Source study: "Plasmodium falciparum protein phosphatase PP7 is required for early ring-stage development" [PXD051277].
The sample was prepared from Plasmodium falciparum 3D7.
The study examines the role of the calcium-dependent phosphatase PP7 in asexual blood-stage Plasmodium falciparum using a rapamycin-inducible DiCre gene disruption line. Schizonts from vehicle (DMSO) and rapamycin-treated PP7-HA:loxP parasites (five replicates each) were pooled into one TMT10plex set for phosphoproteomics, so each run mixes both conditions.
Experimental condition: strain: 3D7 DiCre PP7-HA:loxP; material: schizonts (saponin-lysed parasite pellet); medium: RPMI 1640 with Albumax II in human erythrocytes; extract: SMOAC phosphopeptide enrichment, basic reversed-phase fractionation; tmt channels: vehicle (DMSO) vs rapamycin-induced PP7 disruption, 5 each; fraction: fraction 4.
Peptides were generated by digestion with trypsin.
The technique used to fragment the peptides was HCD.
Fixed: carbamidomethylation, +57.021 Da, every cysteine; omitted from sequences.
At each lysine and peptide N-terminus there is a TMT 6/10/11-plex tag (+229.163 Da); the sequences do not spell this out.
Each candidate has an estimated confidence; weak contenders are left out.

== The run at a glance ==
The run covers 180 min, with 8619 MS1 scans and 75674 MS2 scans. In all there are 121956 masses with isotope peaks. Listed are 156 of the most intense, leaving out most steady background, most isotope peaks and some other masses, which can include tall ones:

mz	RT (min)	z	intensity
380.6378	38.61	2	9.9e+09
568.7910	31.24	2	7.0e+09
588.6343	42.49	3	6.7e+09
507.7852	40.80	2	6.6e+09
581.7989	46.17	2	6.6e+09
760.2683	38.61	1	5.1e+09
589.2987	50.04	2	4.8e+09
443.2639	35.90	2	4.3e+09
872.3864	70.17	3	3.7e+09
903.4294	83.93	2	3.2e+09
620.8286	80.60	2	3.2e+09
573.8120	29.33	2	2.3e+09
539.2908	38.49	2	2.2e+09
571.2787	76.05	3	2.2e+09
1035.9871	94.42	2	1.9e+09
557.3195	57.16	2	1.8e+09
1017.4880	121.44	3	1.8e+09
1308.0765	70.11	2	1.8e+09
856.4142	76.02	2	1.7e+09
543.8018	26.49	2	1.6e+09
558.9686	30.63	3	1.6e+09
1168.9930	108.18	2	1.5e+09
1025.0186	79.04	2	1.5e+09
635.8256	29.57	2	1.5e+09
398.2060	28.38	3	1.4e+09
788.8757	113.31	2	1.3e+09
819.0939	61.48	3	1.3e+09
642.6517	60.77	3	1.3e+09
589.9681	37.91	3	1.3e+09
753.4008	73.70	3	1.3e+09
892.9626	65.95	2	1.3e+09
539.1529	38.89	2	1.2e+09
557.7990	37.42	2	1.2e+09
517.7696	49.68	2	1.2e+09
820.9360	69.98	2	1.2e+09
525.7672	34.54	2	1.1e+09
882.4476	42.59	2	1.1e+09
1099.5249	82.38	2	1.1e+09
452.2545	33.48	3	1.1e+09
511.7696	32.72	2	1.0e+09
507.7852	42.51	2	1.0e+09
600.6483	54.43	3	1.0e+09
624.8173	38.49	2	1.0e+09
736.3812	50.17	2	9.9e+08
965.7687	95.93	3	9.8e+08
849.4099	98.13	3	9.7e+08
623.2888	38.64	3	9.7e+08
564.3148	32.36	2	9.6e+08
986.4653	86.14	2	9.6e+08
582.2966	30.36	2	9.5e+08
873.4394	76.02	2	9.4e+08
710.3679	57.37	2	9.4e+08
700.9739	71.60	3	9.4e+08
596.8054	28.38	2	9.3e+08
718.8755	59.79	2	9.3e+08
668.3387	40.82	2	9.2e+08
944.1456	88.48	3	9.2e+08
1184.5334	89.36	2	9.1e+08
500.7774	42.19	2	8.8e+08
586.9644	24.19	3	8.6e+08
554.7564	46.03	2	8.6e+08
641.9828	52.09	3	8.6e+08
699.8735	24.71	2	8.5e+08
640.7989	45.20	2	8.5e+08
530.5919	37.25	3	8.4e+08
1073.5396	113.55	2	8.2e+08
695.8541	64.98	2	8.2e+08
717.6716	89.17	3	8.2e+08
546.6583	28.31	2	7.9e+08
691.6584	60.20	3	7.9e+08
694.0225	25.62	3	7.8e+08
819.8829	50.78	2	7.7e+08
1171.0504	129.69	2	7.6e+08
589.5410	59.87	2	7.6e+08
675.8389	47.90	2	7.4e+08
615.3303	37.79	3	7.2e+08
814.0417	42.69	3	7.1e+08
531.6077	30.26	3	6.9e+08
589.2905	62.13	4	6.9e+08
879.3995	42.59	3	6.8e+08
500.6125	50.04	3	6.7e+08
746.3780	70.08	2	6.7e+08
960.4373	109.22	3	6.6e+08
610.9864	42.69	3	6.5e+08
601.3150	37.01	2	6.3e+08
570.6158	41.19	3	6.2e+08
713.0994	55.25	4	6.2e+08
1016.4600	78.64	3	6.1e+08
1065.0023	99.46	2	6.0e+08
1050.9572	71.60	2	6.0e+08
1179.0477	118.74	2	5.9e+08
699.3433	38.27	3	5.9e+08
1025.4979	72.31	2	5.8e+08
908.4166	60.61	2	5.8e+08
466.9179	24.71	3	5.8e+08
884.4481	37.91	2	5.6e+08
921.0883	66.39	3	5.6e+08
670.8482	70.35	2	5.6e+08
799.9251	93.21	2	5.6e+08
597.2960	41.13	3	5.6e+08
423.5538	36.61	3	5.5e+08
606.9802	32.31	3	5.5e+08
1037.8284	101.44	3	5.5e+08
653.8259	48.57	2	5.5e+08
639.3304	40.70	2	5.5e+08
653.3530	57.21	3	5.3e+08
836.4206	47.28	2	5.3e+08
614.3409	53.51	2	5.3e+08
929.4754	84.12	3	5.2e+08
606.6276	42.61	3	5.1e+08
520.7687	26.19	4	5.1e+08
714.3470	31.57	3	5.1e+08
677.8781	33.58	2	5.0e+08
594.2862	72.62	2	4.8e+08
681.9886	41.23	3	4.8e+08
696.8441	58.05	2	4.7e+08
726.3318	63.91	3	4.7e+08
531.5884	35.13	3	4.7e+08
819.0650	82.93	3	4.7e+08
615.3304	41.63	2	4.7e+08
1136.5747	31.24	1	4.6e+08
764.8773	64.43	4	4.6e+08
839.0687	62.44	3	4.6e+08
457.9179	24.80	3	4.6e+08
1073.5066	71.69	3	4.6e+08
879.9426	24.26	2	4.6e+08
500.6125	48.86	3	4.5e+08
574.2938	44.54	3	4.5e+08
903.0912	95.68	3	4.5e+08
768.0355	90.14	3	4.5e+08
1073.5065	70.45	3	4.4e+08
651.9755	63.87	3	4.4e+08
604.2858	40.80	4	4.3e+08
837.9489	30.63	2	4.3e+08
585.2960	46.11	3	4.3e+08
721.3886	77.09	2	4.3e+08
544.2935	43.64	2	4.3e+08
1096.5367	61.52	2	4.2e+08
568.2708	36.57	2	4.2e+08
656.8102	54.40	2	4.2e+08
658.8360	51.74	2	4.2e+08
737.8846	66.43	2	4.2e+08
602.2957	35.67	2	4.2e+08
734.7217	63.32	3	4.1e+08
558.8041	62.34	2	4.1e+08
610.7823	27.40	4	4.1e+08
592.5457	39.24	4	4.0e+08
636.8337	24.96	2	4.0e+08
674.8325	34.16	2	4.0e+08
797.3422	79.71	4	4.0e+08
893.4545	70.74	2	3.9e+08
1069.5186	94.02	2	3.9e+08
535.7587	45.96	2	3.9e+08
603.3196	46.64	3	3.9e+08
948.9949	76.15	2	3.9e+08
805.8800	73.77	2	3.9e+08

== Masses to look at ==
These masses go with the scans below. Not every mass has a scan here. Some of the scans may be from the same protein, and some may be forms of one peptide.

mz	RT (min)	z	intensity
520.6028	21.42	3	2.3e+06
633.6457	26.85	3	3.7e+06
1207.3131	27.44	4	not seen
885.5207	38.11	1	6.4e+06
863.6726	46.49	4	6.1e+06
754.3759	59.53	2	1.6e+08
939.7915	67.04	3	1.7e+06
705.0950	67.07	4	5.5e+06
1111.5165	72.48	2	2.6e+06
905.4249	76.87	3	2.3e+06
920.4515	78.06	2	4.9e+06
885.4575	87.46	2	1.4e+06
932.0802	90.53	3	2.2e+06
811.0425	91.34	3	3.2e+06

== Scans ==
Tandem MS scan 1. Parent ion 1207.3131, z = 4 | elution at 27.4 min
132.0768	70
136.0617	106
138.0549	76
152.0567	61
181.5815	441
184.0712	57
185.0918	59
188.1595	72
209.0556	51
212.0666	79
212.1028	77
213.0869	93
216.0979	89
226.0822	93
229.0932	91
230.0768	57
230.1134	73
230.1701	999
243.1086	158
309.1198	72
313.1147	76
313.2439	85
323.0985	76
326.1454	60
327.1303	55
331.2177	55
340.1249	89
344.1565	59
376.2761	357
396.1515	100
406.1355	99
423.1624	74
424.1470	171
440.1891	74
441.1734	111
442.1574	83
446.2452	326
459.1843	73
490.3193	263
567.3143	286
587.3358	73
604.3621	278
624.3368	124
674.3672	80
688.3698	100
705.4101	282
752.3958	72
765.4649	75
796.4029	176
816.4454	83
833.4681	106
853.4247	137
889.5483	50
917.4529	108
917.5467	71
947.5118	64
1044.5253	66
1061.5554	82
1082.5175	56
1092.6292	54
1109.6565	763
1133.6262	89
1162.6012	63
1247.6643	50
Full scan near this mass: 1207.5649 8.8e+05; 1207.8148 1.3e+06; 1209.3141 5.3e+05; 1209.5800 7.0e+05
Peptide call: TDNKTDNQTDNQTNNQTDNQTDNQTNNQTNNQTNNK
Confidence: very likely
Not ruled out: n/a
From: Formin 1 (PF3D7_0530900, Q8I3F9)
What each peak is: 376.2761 [y1] | 490.3193 [y2] | 604.3621 [y3] | 705.4101 [y4] | 833.4681 [y5] | 947.5118 [y6] | 1061.5554 [y7] | 1162.6012 [y8] | 331.2177 [b1] | 446.2452 [b2] | 917.5467 [b4] | 1133.6262 [b6] | 567.3143 [b6++] | 1247.6643 [b7] | 624.3368 [b7++] | 688.3698 [b8++] | 796.4029 [b10++] | 853.4247 [b11++] | 917.4529 [b12++] | 587.3358 [y3-NH3] | 816.4454 [y5-NH3] | 1044.5253 [y7-NH3] | 889.5483 [a4] | 326.1454 [int(NQT-H2O)] | 344.1565 [int(NQT)] | 459.1843 [int(TDNQ)] | 230.1701 [cleaved tag]

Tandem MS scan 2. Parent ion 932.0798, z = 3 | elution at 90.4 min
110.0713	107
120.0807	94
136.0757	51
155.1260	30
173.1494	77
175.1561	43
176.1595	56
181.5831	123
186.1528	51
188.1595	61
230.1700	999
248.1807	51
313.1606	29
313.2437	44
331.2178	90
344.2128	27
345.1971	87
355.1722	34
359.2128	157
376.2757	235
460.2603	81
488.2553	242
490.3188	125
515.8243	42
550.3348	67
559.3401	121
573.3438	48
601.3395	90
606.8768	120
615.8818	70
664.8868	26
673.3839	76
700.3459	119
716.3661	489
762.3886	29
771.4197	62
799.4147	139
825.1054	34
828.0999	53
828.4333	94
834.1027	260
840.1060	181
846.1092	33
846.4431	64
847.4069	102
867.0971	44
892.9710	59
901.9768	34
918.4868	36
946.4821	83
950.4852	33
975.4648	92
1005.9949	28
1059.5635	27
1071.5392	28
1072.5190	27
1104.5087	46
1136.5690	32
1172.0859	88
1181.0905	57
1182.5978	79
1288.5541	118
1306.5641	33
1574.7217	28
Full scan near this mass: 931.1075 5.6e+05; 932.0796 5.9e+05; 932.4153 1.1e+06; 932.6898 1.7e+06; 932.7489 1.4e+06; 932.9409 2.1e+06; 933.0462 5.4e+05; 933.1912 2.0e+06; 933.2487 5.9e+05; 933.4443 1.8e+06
Peptide call: EEIDMQES(+79.97)DIS(+79.97)KNS(+79.97)NK
Confidence: very likely
Not ruled out: n/a
From: Uncharacterized protein (PF3D7_0714600, Q8IBV1)
What each peak is: 376.2757 [y1] | 490.3188 [y2] | 359.2128 [b1] | 488.2553 [b2] | 601.3395 [b3] | 716.3661 [b4] | 847.4069 [b5] | 975.4648 [b6] | 1104.5087 [b7] | 559.3401 [y3-H3PO4] | 673.3839 [y4-H3PO4] | 515.8243 [y5-H3PO4++] | 1288.5541 [b9-H3PO4] | 331.2178 [a1] | 460.2603 [a2] | 573.3438 [a3] | 230.1700 [cleaved tag]

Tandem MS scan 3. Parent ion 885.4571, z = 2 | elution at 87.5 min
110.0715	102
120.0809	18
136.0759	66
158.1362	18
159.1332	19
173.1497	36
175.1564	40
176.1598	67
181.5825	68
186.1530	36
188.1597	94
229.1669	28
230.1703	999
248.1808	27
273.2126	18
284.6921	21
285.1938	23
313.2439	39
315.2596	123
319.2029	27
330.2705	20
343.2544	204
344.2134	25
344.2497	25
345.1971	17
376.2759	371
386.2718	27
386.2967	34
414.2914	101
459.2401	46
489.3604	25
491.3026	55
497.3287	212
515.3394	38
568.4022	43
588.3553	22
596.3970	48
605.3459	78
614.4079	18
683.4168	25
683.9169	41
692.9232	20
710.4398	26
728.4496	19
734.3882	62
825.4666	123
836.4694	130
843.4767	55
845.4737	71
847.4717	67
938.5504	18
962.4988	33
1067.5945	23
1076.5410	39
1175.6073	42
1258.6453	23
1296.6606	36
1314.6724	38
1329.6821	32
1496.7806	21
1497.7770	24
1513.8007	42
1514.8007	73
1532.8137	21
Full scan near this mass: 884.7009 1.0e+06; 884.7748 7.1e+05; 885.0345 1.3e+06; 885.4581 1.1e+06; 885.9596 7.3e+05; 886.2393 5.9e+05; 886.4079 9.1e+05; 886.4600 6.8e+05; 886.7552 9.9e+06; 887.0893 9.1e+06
Peptide call: LAT(+79.97)VNDIENDK
Confidence: near certain
Not ruled out: n/a
From: Formin 1 (PF3D7_0530900, Q8I3F9)
What each peak is: 376.2759 [y1] | 491.3026 [y2] | 605.3459 [y3] | 734.3882 [y4] | 847.4717 [y5] | 962.4988 [y6] | 1076.5410 [y7] | 1175.6073 [y8] | 343.2544 [b1] | 414.2914 [b2] | 1258.6453 [y9-H3PO4] | 1329.6821 [y10-H3PO4] | 497.3287 [b3-H3PO4] | 596.3970 [b4-H3PO4] | 710.4398 [b5-H3PO4] | 825.4666 [b6-H3PO4] | 938.5504 [b7-H3PO4] | 1067.5945 [b8-H3PO4] | 1296.6606 [b10-H3PO4] | 315.2596 [a1] | 386.2967 [a2] | 836.4694 [p-H3PO4++] | 230.1703 [cleaved tag]

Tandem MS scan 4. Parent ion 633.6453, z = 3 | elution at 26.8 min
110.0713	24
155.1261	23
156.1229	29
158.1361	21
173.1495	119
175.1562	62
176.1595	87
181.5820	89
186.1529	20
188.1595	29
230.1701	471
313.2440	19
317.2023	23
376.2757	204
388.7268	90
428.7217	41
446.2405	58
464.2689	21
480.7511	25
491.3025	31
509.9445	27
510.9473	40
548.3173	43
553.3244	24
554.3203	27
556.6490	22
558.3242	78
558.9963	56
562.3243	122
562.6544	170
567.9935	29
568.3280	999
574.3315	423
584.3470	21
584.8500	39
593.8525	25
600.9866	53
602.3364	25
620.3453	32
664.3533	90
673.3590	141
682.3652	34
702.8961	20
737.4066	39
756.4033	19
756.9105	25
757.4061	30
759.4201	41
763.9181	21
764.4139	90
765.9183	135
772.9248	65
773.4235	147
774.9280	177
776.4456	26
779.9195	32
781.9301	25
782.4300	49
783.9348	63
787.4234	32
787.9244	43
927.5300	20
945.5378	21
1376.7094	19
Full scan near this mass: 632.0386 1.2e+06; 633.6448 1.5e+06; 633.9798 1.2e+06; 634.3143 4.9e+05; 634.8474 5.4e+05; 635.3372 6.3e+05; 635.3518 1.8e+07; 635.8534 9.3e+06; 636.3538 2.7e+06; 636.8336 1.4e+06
Peptide call: S(+79.97)SKS(+79.97)DREDK
Confidence: toss-up
Not ruled out: SS(+79.97)KS(+79.97)DREDK (toss-up); S(+79.97)S(+79.97)KSDREDK (long shot)
The doubt is over which residue is modified.
From: Uncharacterized protein (PF3D7_0714600, Q8IBV1)
What each peak is for the first candidate: 376.2757 [y1] | 491.3025 [y2] | 620.3453 [y3] | 776.4456 [y4] | 388.7268 [y4++] | 446.2405 [y5++] | 602.3364 [y3-H2O] | 759.4201 [y4-NH3] | 480.7511 [y6-H3PO4++] | 702.8961 [y8-H3PO4++] | 600.9866 [p-H3PO4+++] | 230.1701 [cleaved tag]

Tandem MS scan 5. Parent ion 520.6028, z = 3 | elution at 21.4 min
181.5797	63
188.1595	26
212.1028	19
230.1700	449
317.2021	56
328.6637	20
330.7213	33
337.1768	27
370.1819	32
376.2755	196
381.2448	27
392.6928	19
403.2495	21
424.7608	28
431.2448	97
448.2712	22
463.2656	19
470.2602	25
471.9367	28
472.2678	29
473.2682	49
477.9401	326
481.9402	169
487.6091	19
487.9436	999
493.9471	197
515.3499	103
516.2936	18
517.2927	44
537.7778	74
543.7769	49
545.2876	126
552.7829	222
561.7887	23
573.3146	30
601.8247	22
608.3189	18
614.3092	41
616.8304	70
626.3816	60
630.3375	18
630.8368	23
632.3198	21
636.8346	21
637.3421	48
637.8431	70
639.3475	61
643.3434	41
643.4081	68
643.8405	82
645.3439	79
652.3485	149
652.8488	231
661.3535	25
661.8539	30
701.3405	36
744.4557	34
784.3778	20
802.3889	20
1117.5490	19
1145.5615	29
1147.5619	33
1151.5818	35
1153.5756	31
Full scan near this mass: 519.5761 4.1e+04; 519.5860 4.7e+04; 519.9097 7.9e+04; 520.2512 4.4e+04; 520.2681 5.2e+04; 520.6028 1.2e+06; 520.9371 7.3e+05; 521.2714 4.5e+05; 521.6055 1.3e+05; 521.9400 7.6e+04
Peptide call: SNNS(+79.97)STQRK
Confidence: toss-up
Not ruled out: SNNSS(+79.97)TQRK (toss-up)
The doubt is over which residue is modified.
From: Uncharacterized protein (PF3D7_0714600, Q8IBV1)
What each peak is for the first candidate: 376.2755 [y1] | 330.7213 [y3++] | 381.2448 [y4++] | 424.7608 [y5++] | 317.2021 [b1] | 431.2448 [b2] | 545.2876 [b3] | 515.3499 [y2-NH3] | 643.4081 [y3-NH3] | 744.4557 [y4-NH3] | 516.2936 [y7-H3PO4++] | 573.3146 [y8-H3PO4++] | 614.3092 [b4-H3PO4] | 701.3405 [b5-H3PO4] | 802.3889 [b6-H3PO4] | 543.7769 [b8-H3PO4++] | 403.2495 [a2] | 517.2927 [a3] | 487.9436 [p-H3PO4+++] | 230.1700 [cleaved tag]

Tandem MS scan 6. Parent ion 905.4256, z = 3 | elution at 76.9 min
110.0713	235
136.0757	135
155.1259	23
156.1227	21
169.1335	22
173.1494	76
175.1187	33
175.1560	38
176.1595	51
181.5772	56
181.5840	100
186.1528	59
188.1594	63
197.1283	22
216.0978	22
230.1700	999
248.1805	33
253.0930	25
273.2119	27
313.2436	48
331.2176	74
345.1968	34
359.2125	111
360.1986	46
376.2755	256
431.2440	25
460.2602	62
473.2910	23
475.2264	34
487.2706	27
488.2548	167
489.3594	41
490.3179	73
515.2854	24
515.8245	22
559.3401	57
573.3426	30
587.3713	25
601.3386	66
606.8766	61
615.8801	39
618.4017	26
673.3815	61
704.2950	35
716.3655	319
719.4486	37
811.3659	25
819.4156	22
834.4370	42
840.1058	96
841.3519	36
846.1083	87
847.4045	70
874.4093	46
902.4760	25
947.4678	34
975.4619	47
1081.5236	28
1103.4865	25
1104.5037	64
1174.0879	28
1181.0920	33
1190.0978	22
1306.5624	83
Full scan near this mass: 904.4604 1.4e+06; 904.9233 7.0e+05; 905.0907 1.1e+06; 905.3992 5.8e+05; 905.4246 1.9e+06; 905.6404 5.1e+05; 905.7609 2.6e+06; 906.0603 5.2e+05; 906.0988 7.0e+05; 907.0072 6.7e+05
Compared with scan 2, the neutral mass is about 79.96 Da lighter. Shared peaks include scan 2's b2, b3, b4, b5, b6, b7, y1 and y2.
Peptide call: EEIDMQESDIS(+79.97)KNS(+79.97)NK
Confidence: likely
Not ruled out: EEIDMQES(+79.97)DISKNS(+79.97)NK (long shot)
The doubt is over which residue is modified.
From: Uncharacterized protein (PF3D7_0714600, Q8IBV1)
What each peak is for the first candidate: 376.2755 [y1] | 490.3179 [y2] | 359.2125 [b1] | 488.2548 [b2] | 601.3386 [b3] | 716.3655 [b4] | 847.4045 [b5] | 975.4619 [b6] | 1104.5037 [b7] | 1306.5624 [b9] | 473.2910 [y2-NH3] | 559.3401 [y3-H3PO4] | 673.3815 [y4-H3PO4] | 515.8245 [y5-H3PO4++] | 331.2176 [a1] | 460.2602 [a2] | 573.3426 [a3] | 819.4156 [a5] | 947.4678 [a6] | 230.1700 [cleaved tag]

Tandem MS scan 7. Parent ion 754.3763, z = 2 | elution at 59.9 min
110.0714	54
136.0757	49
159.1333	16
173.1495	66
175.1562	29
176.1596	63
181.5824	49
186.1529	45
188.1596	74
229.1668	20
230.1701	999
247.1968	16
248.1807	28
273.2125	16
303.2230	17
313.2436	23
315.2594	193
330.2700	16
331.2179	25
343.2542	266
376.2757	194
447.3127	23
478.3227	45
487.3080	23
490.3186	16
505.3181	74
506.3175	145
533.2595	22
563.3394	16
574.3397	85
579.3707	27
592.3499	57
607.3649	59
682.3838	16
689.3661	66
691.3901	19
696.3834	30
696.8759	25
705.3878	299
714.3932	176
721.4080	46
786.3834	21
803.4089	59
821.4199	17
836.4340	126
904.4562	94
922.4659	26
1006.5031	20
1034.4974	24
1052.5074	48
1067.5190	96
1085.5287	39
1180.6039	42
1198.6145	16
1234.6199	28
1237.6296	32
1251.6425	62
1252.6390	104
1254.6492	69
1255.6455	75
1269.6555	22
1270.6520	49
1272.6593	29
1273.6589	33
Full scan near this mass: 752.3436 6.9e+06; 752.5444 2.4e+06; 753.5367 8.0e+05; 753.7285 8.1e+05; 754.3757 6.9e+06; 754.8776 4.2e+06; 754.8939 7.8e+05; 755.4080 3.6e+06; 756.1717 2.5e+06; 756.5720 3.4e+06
Peptide call: LYTNDS(+79.97)EK
Confidence: near certain
Not ruled out: n/a
From: Uncharacterized protein (PF3D7_0714600, Q8IBV1)
What each peak is: 376.2757 [y1] | 505.3181 [y2] | 343.2542 [b1] | 506.3175 [b2] | 607.3649 [b3] | 721.4080 [b4] | 836.4340 [b5] | 487.3080 [y2-H2O] | 574.3397 [y3-H3PO4] | 689.3661 [y4-H3PO4] | 803.4089 [y5-H3PO4] | 904.4562 [y6-H3PO4] | 1067.5190 [y7-H3PO4] | 1034.4974 [b7-H3PO4] | 315.2594 [a1] | 478.3227 [a2] | 579.3707 [a3] | 705.3878 [p-H3PO4++] | 136.0757 [Y immonium] | 230.1701 [cleaved tag]

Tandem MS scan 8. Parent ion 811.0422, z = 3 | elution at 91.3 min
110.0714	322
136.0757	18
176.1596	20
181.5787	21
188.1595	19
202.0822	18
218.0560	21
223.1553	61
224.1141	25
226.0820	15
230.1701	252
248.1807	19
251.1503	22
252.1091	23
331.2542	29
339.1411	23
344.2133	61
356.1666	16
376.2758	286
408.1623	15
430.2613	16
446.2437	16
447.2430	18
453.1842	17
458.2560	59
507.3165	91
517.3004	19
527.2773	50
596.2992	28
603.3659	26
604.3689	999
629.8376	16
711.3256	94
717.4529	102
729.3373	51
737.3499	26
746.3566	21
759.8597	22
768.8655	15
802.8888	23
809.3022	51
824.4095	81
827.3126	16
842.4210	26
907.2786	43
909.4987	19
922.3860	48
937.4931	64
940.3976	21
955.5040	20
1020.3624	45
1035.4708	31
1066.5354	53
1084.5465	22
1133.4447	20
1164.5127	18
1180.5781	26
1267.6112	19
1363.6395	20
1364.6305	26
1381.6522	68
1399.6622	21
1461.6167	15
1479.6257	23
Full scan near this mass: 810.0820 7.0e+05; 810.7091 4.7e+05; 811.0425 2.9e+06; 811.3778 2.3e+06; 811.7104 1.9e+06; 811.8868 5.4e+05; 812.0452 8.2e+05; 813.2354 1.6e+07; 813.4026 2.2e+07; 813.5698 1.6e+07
Peptide call: NNS(+79.97)SDLLENS(+79.97)NHIPMK
Confidence: likely
Not ruled out: NNS(+79.97)S(+79.97)DLLENSNHIPMK (long shot)
The doubt is over which residue is modified.
From: Uncharacterized protein (PF3D7_0714600, Q8IBV1)
What each peak is for the first candidate: 376.2758 [y1] | 507.3165 [y2] | 604.3689 [y3] | 717.4529 [y4] | 344.2133 [b1] | 458.2560 [b2] | 827.3126 [b5] | 940.3976 [b6] | 527.2773 [b3-H3PO4] | 729.3373 [b5-H3PO4] | 809.3022 [b5-H2O] | 842.4210 [b6-H3PO4] | 922.3860 [b6-H2O] | 955.5040 [b7-H3PO4] | 1035.4708 [b7-H2O] | 1084.5465 [b8-H3PO4] | 1164.5127 [b8-H2O] | 1479.6257 [b11-H3PO4] | 430.2613 [a2] | 223.1553 [int(HI-CO)] | 224.1141 [int(NH-CO)] | 251.1503 [int(HI)] | 252.1091 [int(NH)] | 110.0714 [H immonium] | 230.1701 [cleaved tag]

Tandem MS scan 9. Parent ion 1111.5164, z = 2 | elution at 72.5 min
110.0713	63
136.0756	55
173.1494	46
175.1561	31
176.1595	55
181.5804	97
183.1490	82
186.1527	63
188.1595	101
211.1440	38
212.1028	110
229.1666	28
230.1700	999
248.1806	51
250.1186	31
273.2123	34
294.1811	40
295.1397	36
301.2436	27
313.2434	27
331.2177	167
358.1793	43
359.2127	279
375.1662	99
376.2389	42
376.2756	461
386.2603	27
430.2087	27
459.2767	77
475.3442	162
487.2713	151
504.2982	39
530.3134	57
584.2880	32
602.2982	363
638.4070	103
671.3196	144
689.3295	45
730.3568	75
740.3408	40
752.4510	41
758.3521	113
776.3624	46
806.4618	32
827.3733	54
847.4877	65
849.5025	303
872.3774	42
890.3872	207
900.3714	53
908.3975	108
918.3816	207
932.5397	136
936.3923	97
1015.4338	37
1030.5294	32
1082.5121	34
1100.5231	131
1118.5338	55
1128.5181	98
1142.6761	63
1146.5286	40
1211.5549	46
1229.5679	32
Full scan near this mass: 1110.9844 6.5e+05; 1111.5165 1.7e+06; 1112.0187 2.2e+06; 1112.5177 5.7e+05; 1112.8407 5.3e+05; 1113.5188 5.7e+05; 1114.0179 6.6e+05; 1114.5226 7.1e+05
Peptide call: EQDSS(+79.97)CPIM(+15.99)PNYVK
Confidence: very likely
Not ruled out: n/a
From: Formin 1 (PF3D7_0530900, Q8I3F9)
What each peak is: 376.2756 [y1] | 475.3442 [y2] | 638.4070 [y3] | 752.4510 [y4] | 849.5025 [y5] | 359.2127 [b1] | 487.2713 [b2] | 602.2982 [b3] | 689.3295 [b4] | 932.5397 [y6-CH4SO] | 1142.6761 [y8-CH4SO] | 584.2880 [b3-H2O] | 671.3196 [b4-H2O] | 758.3521 [b5-H3PO4] | 918.3816 [b6-H3PO4] | 1015.4338 [b7-H3PO4] | 1128.5181 [b8-H3PO4] | 331.2177 [a1] | 459.2767 [a2] | 183.1490 [int(PI-CO)] | 211.1440 [int(PI)] | 212.1028 [int(PN)] | 358.1793 [int(PIM(+15.99))] | 375.1662 [int(PNY)] | 136.0756 [Y immonium] | 230.1700 [cleaved tag]

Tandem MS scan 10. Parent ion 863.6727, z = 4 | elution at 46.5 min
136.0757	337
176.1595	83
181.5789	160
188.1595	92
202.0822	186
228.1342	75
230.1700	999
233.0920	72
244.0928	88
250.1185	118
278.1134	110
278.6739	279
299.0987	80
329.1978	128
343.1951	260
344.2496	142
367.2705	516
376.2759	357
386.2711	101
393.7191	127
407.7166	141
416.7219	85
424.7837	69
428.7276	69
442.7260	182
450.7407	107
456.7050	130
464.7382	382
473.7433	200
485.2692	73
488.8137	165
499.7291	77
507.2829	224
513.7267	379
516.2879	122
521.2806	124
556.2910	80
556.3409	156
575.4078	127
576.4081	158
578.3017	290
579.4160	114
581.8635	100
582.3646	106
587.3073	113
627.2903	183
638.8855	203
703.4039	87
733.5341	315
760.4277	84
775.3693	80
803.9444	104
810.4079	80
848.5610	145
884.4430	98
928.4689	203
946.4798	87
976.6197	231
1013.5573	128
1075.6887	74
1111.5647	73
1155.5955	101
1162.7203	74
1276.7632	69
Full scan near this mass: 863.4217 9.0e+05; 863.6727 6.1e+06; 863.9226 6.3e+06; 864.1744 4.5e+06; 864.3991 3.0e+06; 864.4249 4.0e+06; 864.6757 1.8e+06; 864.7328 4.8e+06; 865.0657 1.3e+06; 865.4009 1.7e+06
Peptide call: DYSEYNKGDHFNYHNYINNNNK with an M+1 precursor
Confidence: toss-up
Not ruled out: DDDPDYFQLREDWWTANRHTVWK (long shot)
More than one peptide fits the precursor and some of the fragments.
What each peak is for the first candidate: 376.2759 [y1] | 416.7219 [y5++] | 810.4079 [y11-NH3++] | 136.0757 [Y immonium] | 230.1700 [cleaved tag]

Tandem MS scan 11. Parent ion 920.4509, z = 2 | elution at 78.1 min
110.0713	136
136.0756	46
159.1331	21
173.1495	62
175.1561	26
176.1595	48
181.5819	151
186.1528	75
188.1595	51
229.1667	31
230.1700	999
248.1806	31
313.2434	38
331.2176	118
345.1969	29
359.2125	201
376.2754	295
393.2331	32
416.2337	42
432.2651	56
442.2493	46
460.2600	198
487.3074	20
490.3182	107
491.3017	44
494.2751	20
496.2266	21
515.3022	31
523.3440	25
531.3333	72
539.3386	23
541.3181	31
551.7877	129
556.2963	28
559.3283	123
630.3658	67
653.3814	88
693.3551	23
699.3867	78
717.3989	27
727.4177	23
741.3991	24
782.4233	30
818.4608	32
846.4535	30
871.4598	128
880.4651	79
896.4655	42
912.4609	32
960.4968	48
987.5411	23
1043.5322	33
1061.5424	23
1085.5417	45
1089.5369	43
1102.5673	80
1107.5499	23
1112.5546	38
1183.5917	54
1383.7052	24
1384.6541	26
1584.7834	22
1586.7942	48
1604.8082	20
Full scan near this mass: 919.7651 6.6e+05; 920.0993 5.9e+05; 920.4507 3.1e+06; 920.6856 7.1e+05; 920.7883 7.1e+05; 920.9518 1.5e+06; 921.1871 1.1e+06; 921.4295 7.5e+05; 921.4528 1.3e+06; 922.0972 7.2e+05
Peptide call: ETVAS(+79.97)FNEYNK
Confidence: near certain
Not ruled out: n/a
From: Formin 1 (PF3D7_0530900, Q8I3F9)
What each peak is: 376.2754 [y1] | 490.3182 [y2] | 653.3814 [y3] | 782.4233 [y4] | 896.4655 [y5] | 1043.5322 [y6] | 359.2125 [b1] | 460.2600 [b2] | 559.3283 [b3] | 630.3658 [b4] | 1112.5546 [y7-H3PO4] | 1183.5917 [y8-H3PO4] | 1383.7052 [y10-H3PO4] | 442.2493 [b2-H2O] | 541.3181 [b3-H2O] | 699.3867 [b5-H3PO4] | 846.4535 [b6-H3PO4] | 960.4968 [b7-H3PO4] | 1089.5369 [b8-H3PO4] | 331.2176 [a1] | 432.2651 [a2] | 531.3333 [a3] | 871.4598 [p-H3PO4++] | 136.0756 [Y immonium] | 230.1700 [cleaved tag]

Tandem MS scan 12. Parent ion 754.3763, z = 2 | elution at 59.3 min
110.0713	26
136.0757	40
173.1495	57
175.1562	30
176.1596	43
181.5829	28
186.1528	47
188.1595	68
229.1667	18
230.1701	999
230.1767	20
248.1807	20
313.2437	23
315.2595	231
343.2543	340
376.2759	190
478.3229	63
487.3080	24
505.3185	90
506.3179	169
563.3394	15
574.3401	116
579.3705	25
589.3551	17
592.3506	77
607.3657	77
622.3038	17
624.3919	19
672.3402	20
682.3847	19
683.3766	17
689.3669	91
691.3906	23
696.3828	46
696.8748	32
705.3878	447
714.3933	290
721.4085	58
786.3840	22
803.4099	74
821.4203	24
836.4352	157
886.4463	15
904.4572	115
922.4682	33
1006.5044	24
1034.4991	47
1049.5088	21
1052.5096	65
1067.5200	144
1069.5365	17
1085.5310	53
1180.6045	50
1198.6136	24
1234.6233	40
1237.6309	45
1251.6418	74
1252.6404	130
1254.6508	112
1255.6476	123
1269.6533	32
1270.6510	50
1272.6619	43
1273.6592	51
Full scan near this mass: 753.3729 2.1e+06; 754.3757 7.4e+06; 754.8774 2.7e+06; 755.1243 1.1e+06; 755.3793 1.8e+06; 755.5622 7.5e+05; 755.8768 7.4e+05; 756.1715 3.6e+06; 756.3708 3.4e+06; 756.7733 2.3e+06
Same precursor as scan 7. Shared peaks include scan 7's b1, b2, b3, b4, b5, y1 and y2.
Peptide call: LYTNDS(+79.97)EK
Confidence: near certain
Not ruled out: n/a
From: Uncharacterized protein (PF3D7_0714600, Q8IBV1)
What each peak is: 376.2759 [y1] | 505.3185 [y2] | 343.2543 [b1] | 506.3179 [b2] | 607.3657 [b3] | 721.4085 [b4] | 836.4352 [b5] | 487.3080 [y2-H2O] | 574.3401 [y3-H3PO4] | 689.3669 [y4-H3PO4] | 803.4099 [y5-H3PO4] | 904.4572 [y6-H3PO4] | 1067.5200 [y7-H3PO4] | 589.3551 [b3-H2O] | 1034.4991 [b7-H3PO4] | 315.2595 [a1] | 478.3229 [a2] | 579.3705 [a3] | 705.3878 [p-H3PO4++] | 136.0757 [Y immonium] | 230.1701 [cleaved tag]

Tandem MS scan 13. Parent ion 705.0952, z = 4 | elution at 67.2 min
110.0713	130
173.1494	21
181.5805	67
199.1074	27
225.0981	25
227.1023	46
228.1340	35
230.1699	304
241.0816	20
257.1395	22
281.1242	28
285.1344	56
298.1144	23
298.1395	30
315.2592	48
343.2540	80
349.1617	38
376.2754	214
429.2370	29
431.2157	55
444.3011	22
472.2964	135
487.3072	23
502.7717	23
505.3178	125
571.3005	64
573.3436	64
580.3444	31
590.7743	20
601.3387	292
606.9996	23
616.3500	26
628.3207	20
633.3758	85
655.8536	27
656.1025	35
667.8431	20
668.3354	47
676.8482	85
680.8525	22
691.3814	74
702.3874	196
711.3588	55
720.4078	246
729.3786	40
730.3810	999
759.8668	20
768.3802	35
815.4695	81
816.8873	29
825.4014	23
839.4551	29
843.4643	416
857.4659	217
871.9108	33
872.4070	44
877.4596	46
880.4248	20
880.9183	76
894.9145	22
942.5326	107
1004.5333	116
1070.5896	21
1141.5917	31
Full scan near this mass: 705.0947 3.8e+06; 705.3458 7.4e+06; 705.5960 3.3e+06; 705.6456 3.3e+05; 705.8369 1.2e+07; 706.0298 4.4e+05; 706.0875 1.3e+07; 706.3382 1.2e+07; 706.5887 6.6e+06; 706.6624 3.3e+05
Peptide call: IEEEIVQNNS(+79.97)PNHFHSQEK
Confidence: near certain
Not ruled out: n/a
From: Zinc finger protein, putative (PF3D7_1134600, Q8II18)
What each peak is: 376.2754 [y1] | 505.3178 [y2] | 633.3758 [y3] | 720.4078 [y4] | 857.4659 [y5] | 429.2370 [y5++] | 1004.5333 [y6] | 502.7717 [y6++] | 1141.5917 [y7] | 571.3005 [y7++] | 628.3207 [y8++] | 676.8482 [y9++] | 343.2540 [b1] | 472.2964 [b2] | 601.3387 [b3] | 730.3810 [b4] | 843.4643 [b5] | 942.5326 [b6] | 1070.5896 [b7] | 487.3072 [y2-H2O] | 616.3500 [y3-NH3] | 839.4551 [y5-H2O] | 667.8431 [y9-H2O++] | 668.3354 [y9-NH3++] | 711.3588 [y10-H3PO4++] | 768.3802 [y11-H3PO4++] | 825.4014 [y12-H3PO4++] | 315.2592 [a1] | 444.3011 [a2] | 573.3436 [a3] | 702.3874 [a4] | 815.4695 [a5] | 225.0981 [int(HS)] | 228.1340 [int(VQ)] | 257.1395 [int(HF-CO)] | 285.1344 [int(HF)] | 349.1617 [int(PNH)] | 110.0713 [H immonium] | 230.1699 [cleaved tag]

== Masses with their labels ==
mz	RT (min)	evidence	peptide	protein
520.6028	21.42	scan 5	SNNS(+79.97)STQRK (site uncertain)	Uncharacterized protein (Q8IBV1)
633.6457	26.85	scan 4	S(+79.97)SKS(+79.97)DREDK (site uncertain)	Uncharacterized protein (Q8IBV1)
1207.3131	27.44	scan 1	TDNKTDNQTDNQTNNQTDNQTDNQTNNQTNNQTNNK	Formin 1 (Q8I3F9)
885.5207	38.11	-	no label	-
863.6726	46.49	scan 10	DYSEYNKGDHFNYHNYINNNNK with an M+1 precursor (only a guess)	-
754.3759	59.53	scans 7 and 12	LYTNDS(+79.97)EK	Uncharacterized protein (Q8IBV1)
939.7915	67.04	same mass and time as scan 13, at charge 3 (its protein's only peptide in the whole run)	IEEEIVQNNS(+79.97)PNHFHSQEK	Zinc finger protein, putative (Q8II18) (rests on one peptide)
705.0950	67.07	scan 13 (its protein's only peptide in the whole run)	IEEEIVQNNS(+79.97)PNHFHSQEK	Zinc finger protein, putative (Q8II18) (rests on one peptide)
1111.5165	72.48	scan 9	EQDSS(+79.97)CPIM(+15.99)PNYVK	Formin 1 (Q8I3F9)
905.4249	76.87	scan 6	EEIDMQESDIS(+79.97)KNS(+79.97)NK (site uncertain)	Uncharacterized protein (Q8IBV1)
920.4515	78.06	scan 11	ETVAS(+79.97)FNEYNK	Formin 1 (Q8I3F9)
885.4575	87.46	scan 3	LAT(+79.97)VNDIENDK	Formin 1 (Q8I3F9)
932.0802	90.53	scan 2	EEIDMQES(+79.97)DIS(+79.97)KNS(+79.97)NK	Uncharacterized protein (Q8IBV1)
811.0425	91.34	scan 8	NNS(+79.97)SDLLENS(+79.97)NHIPMK (site uncertain)	Uncharacterized protein (Q8IBV1)

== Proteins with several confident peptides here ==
- Scans 1, 3, 9 and 11: 4 peptides of Formin 1 (PF3D7_0530900, Q8I3F9). These scans cover residues 9-19, 432-445, 944-979 and 1140-1150 of its 2675 residues.
- Scans 2, 4, 5, 6, 7, 8 and 12: 5 peptides of Uncharacterized protein (PF3D7_0714600, Q8IBV1). These scans cover residues 2-10, 57-64, 79-94, 430-438 and 467-482 of its 575 residues.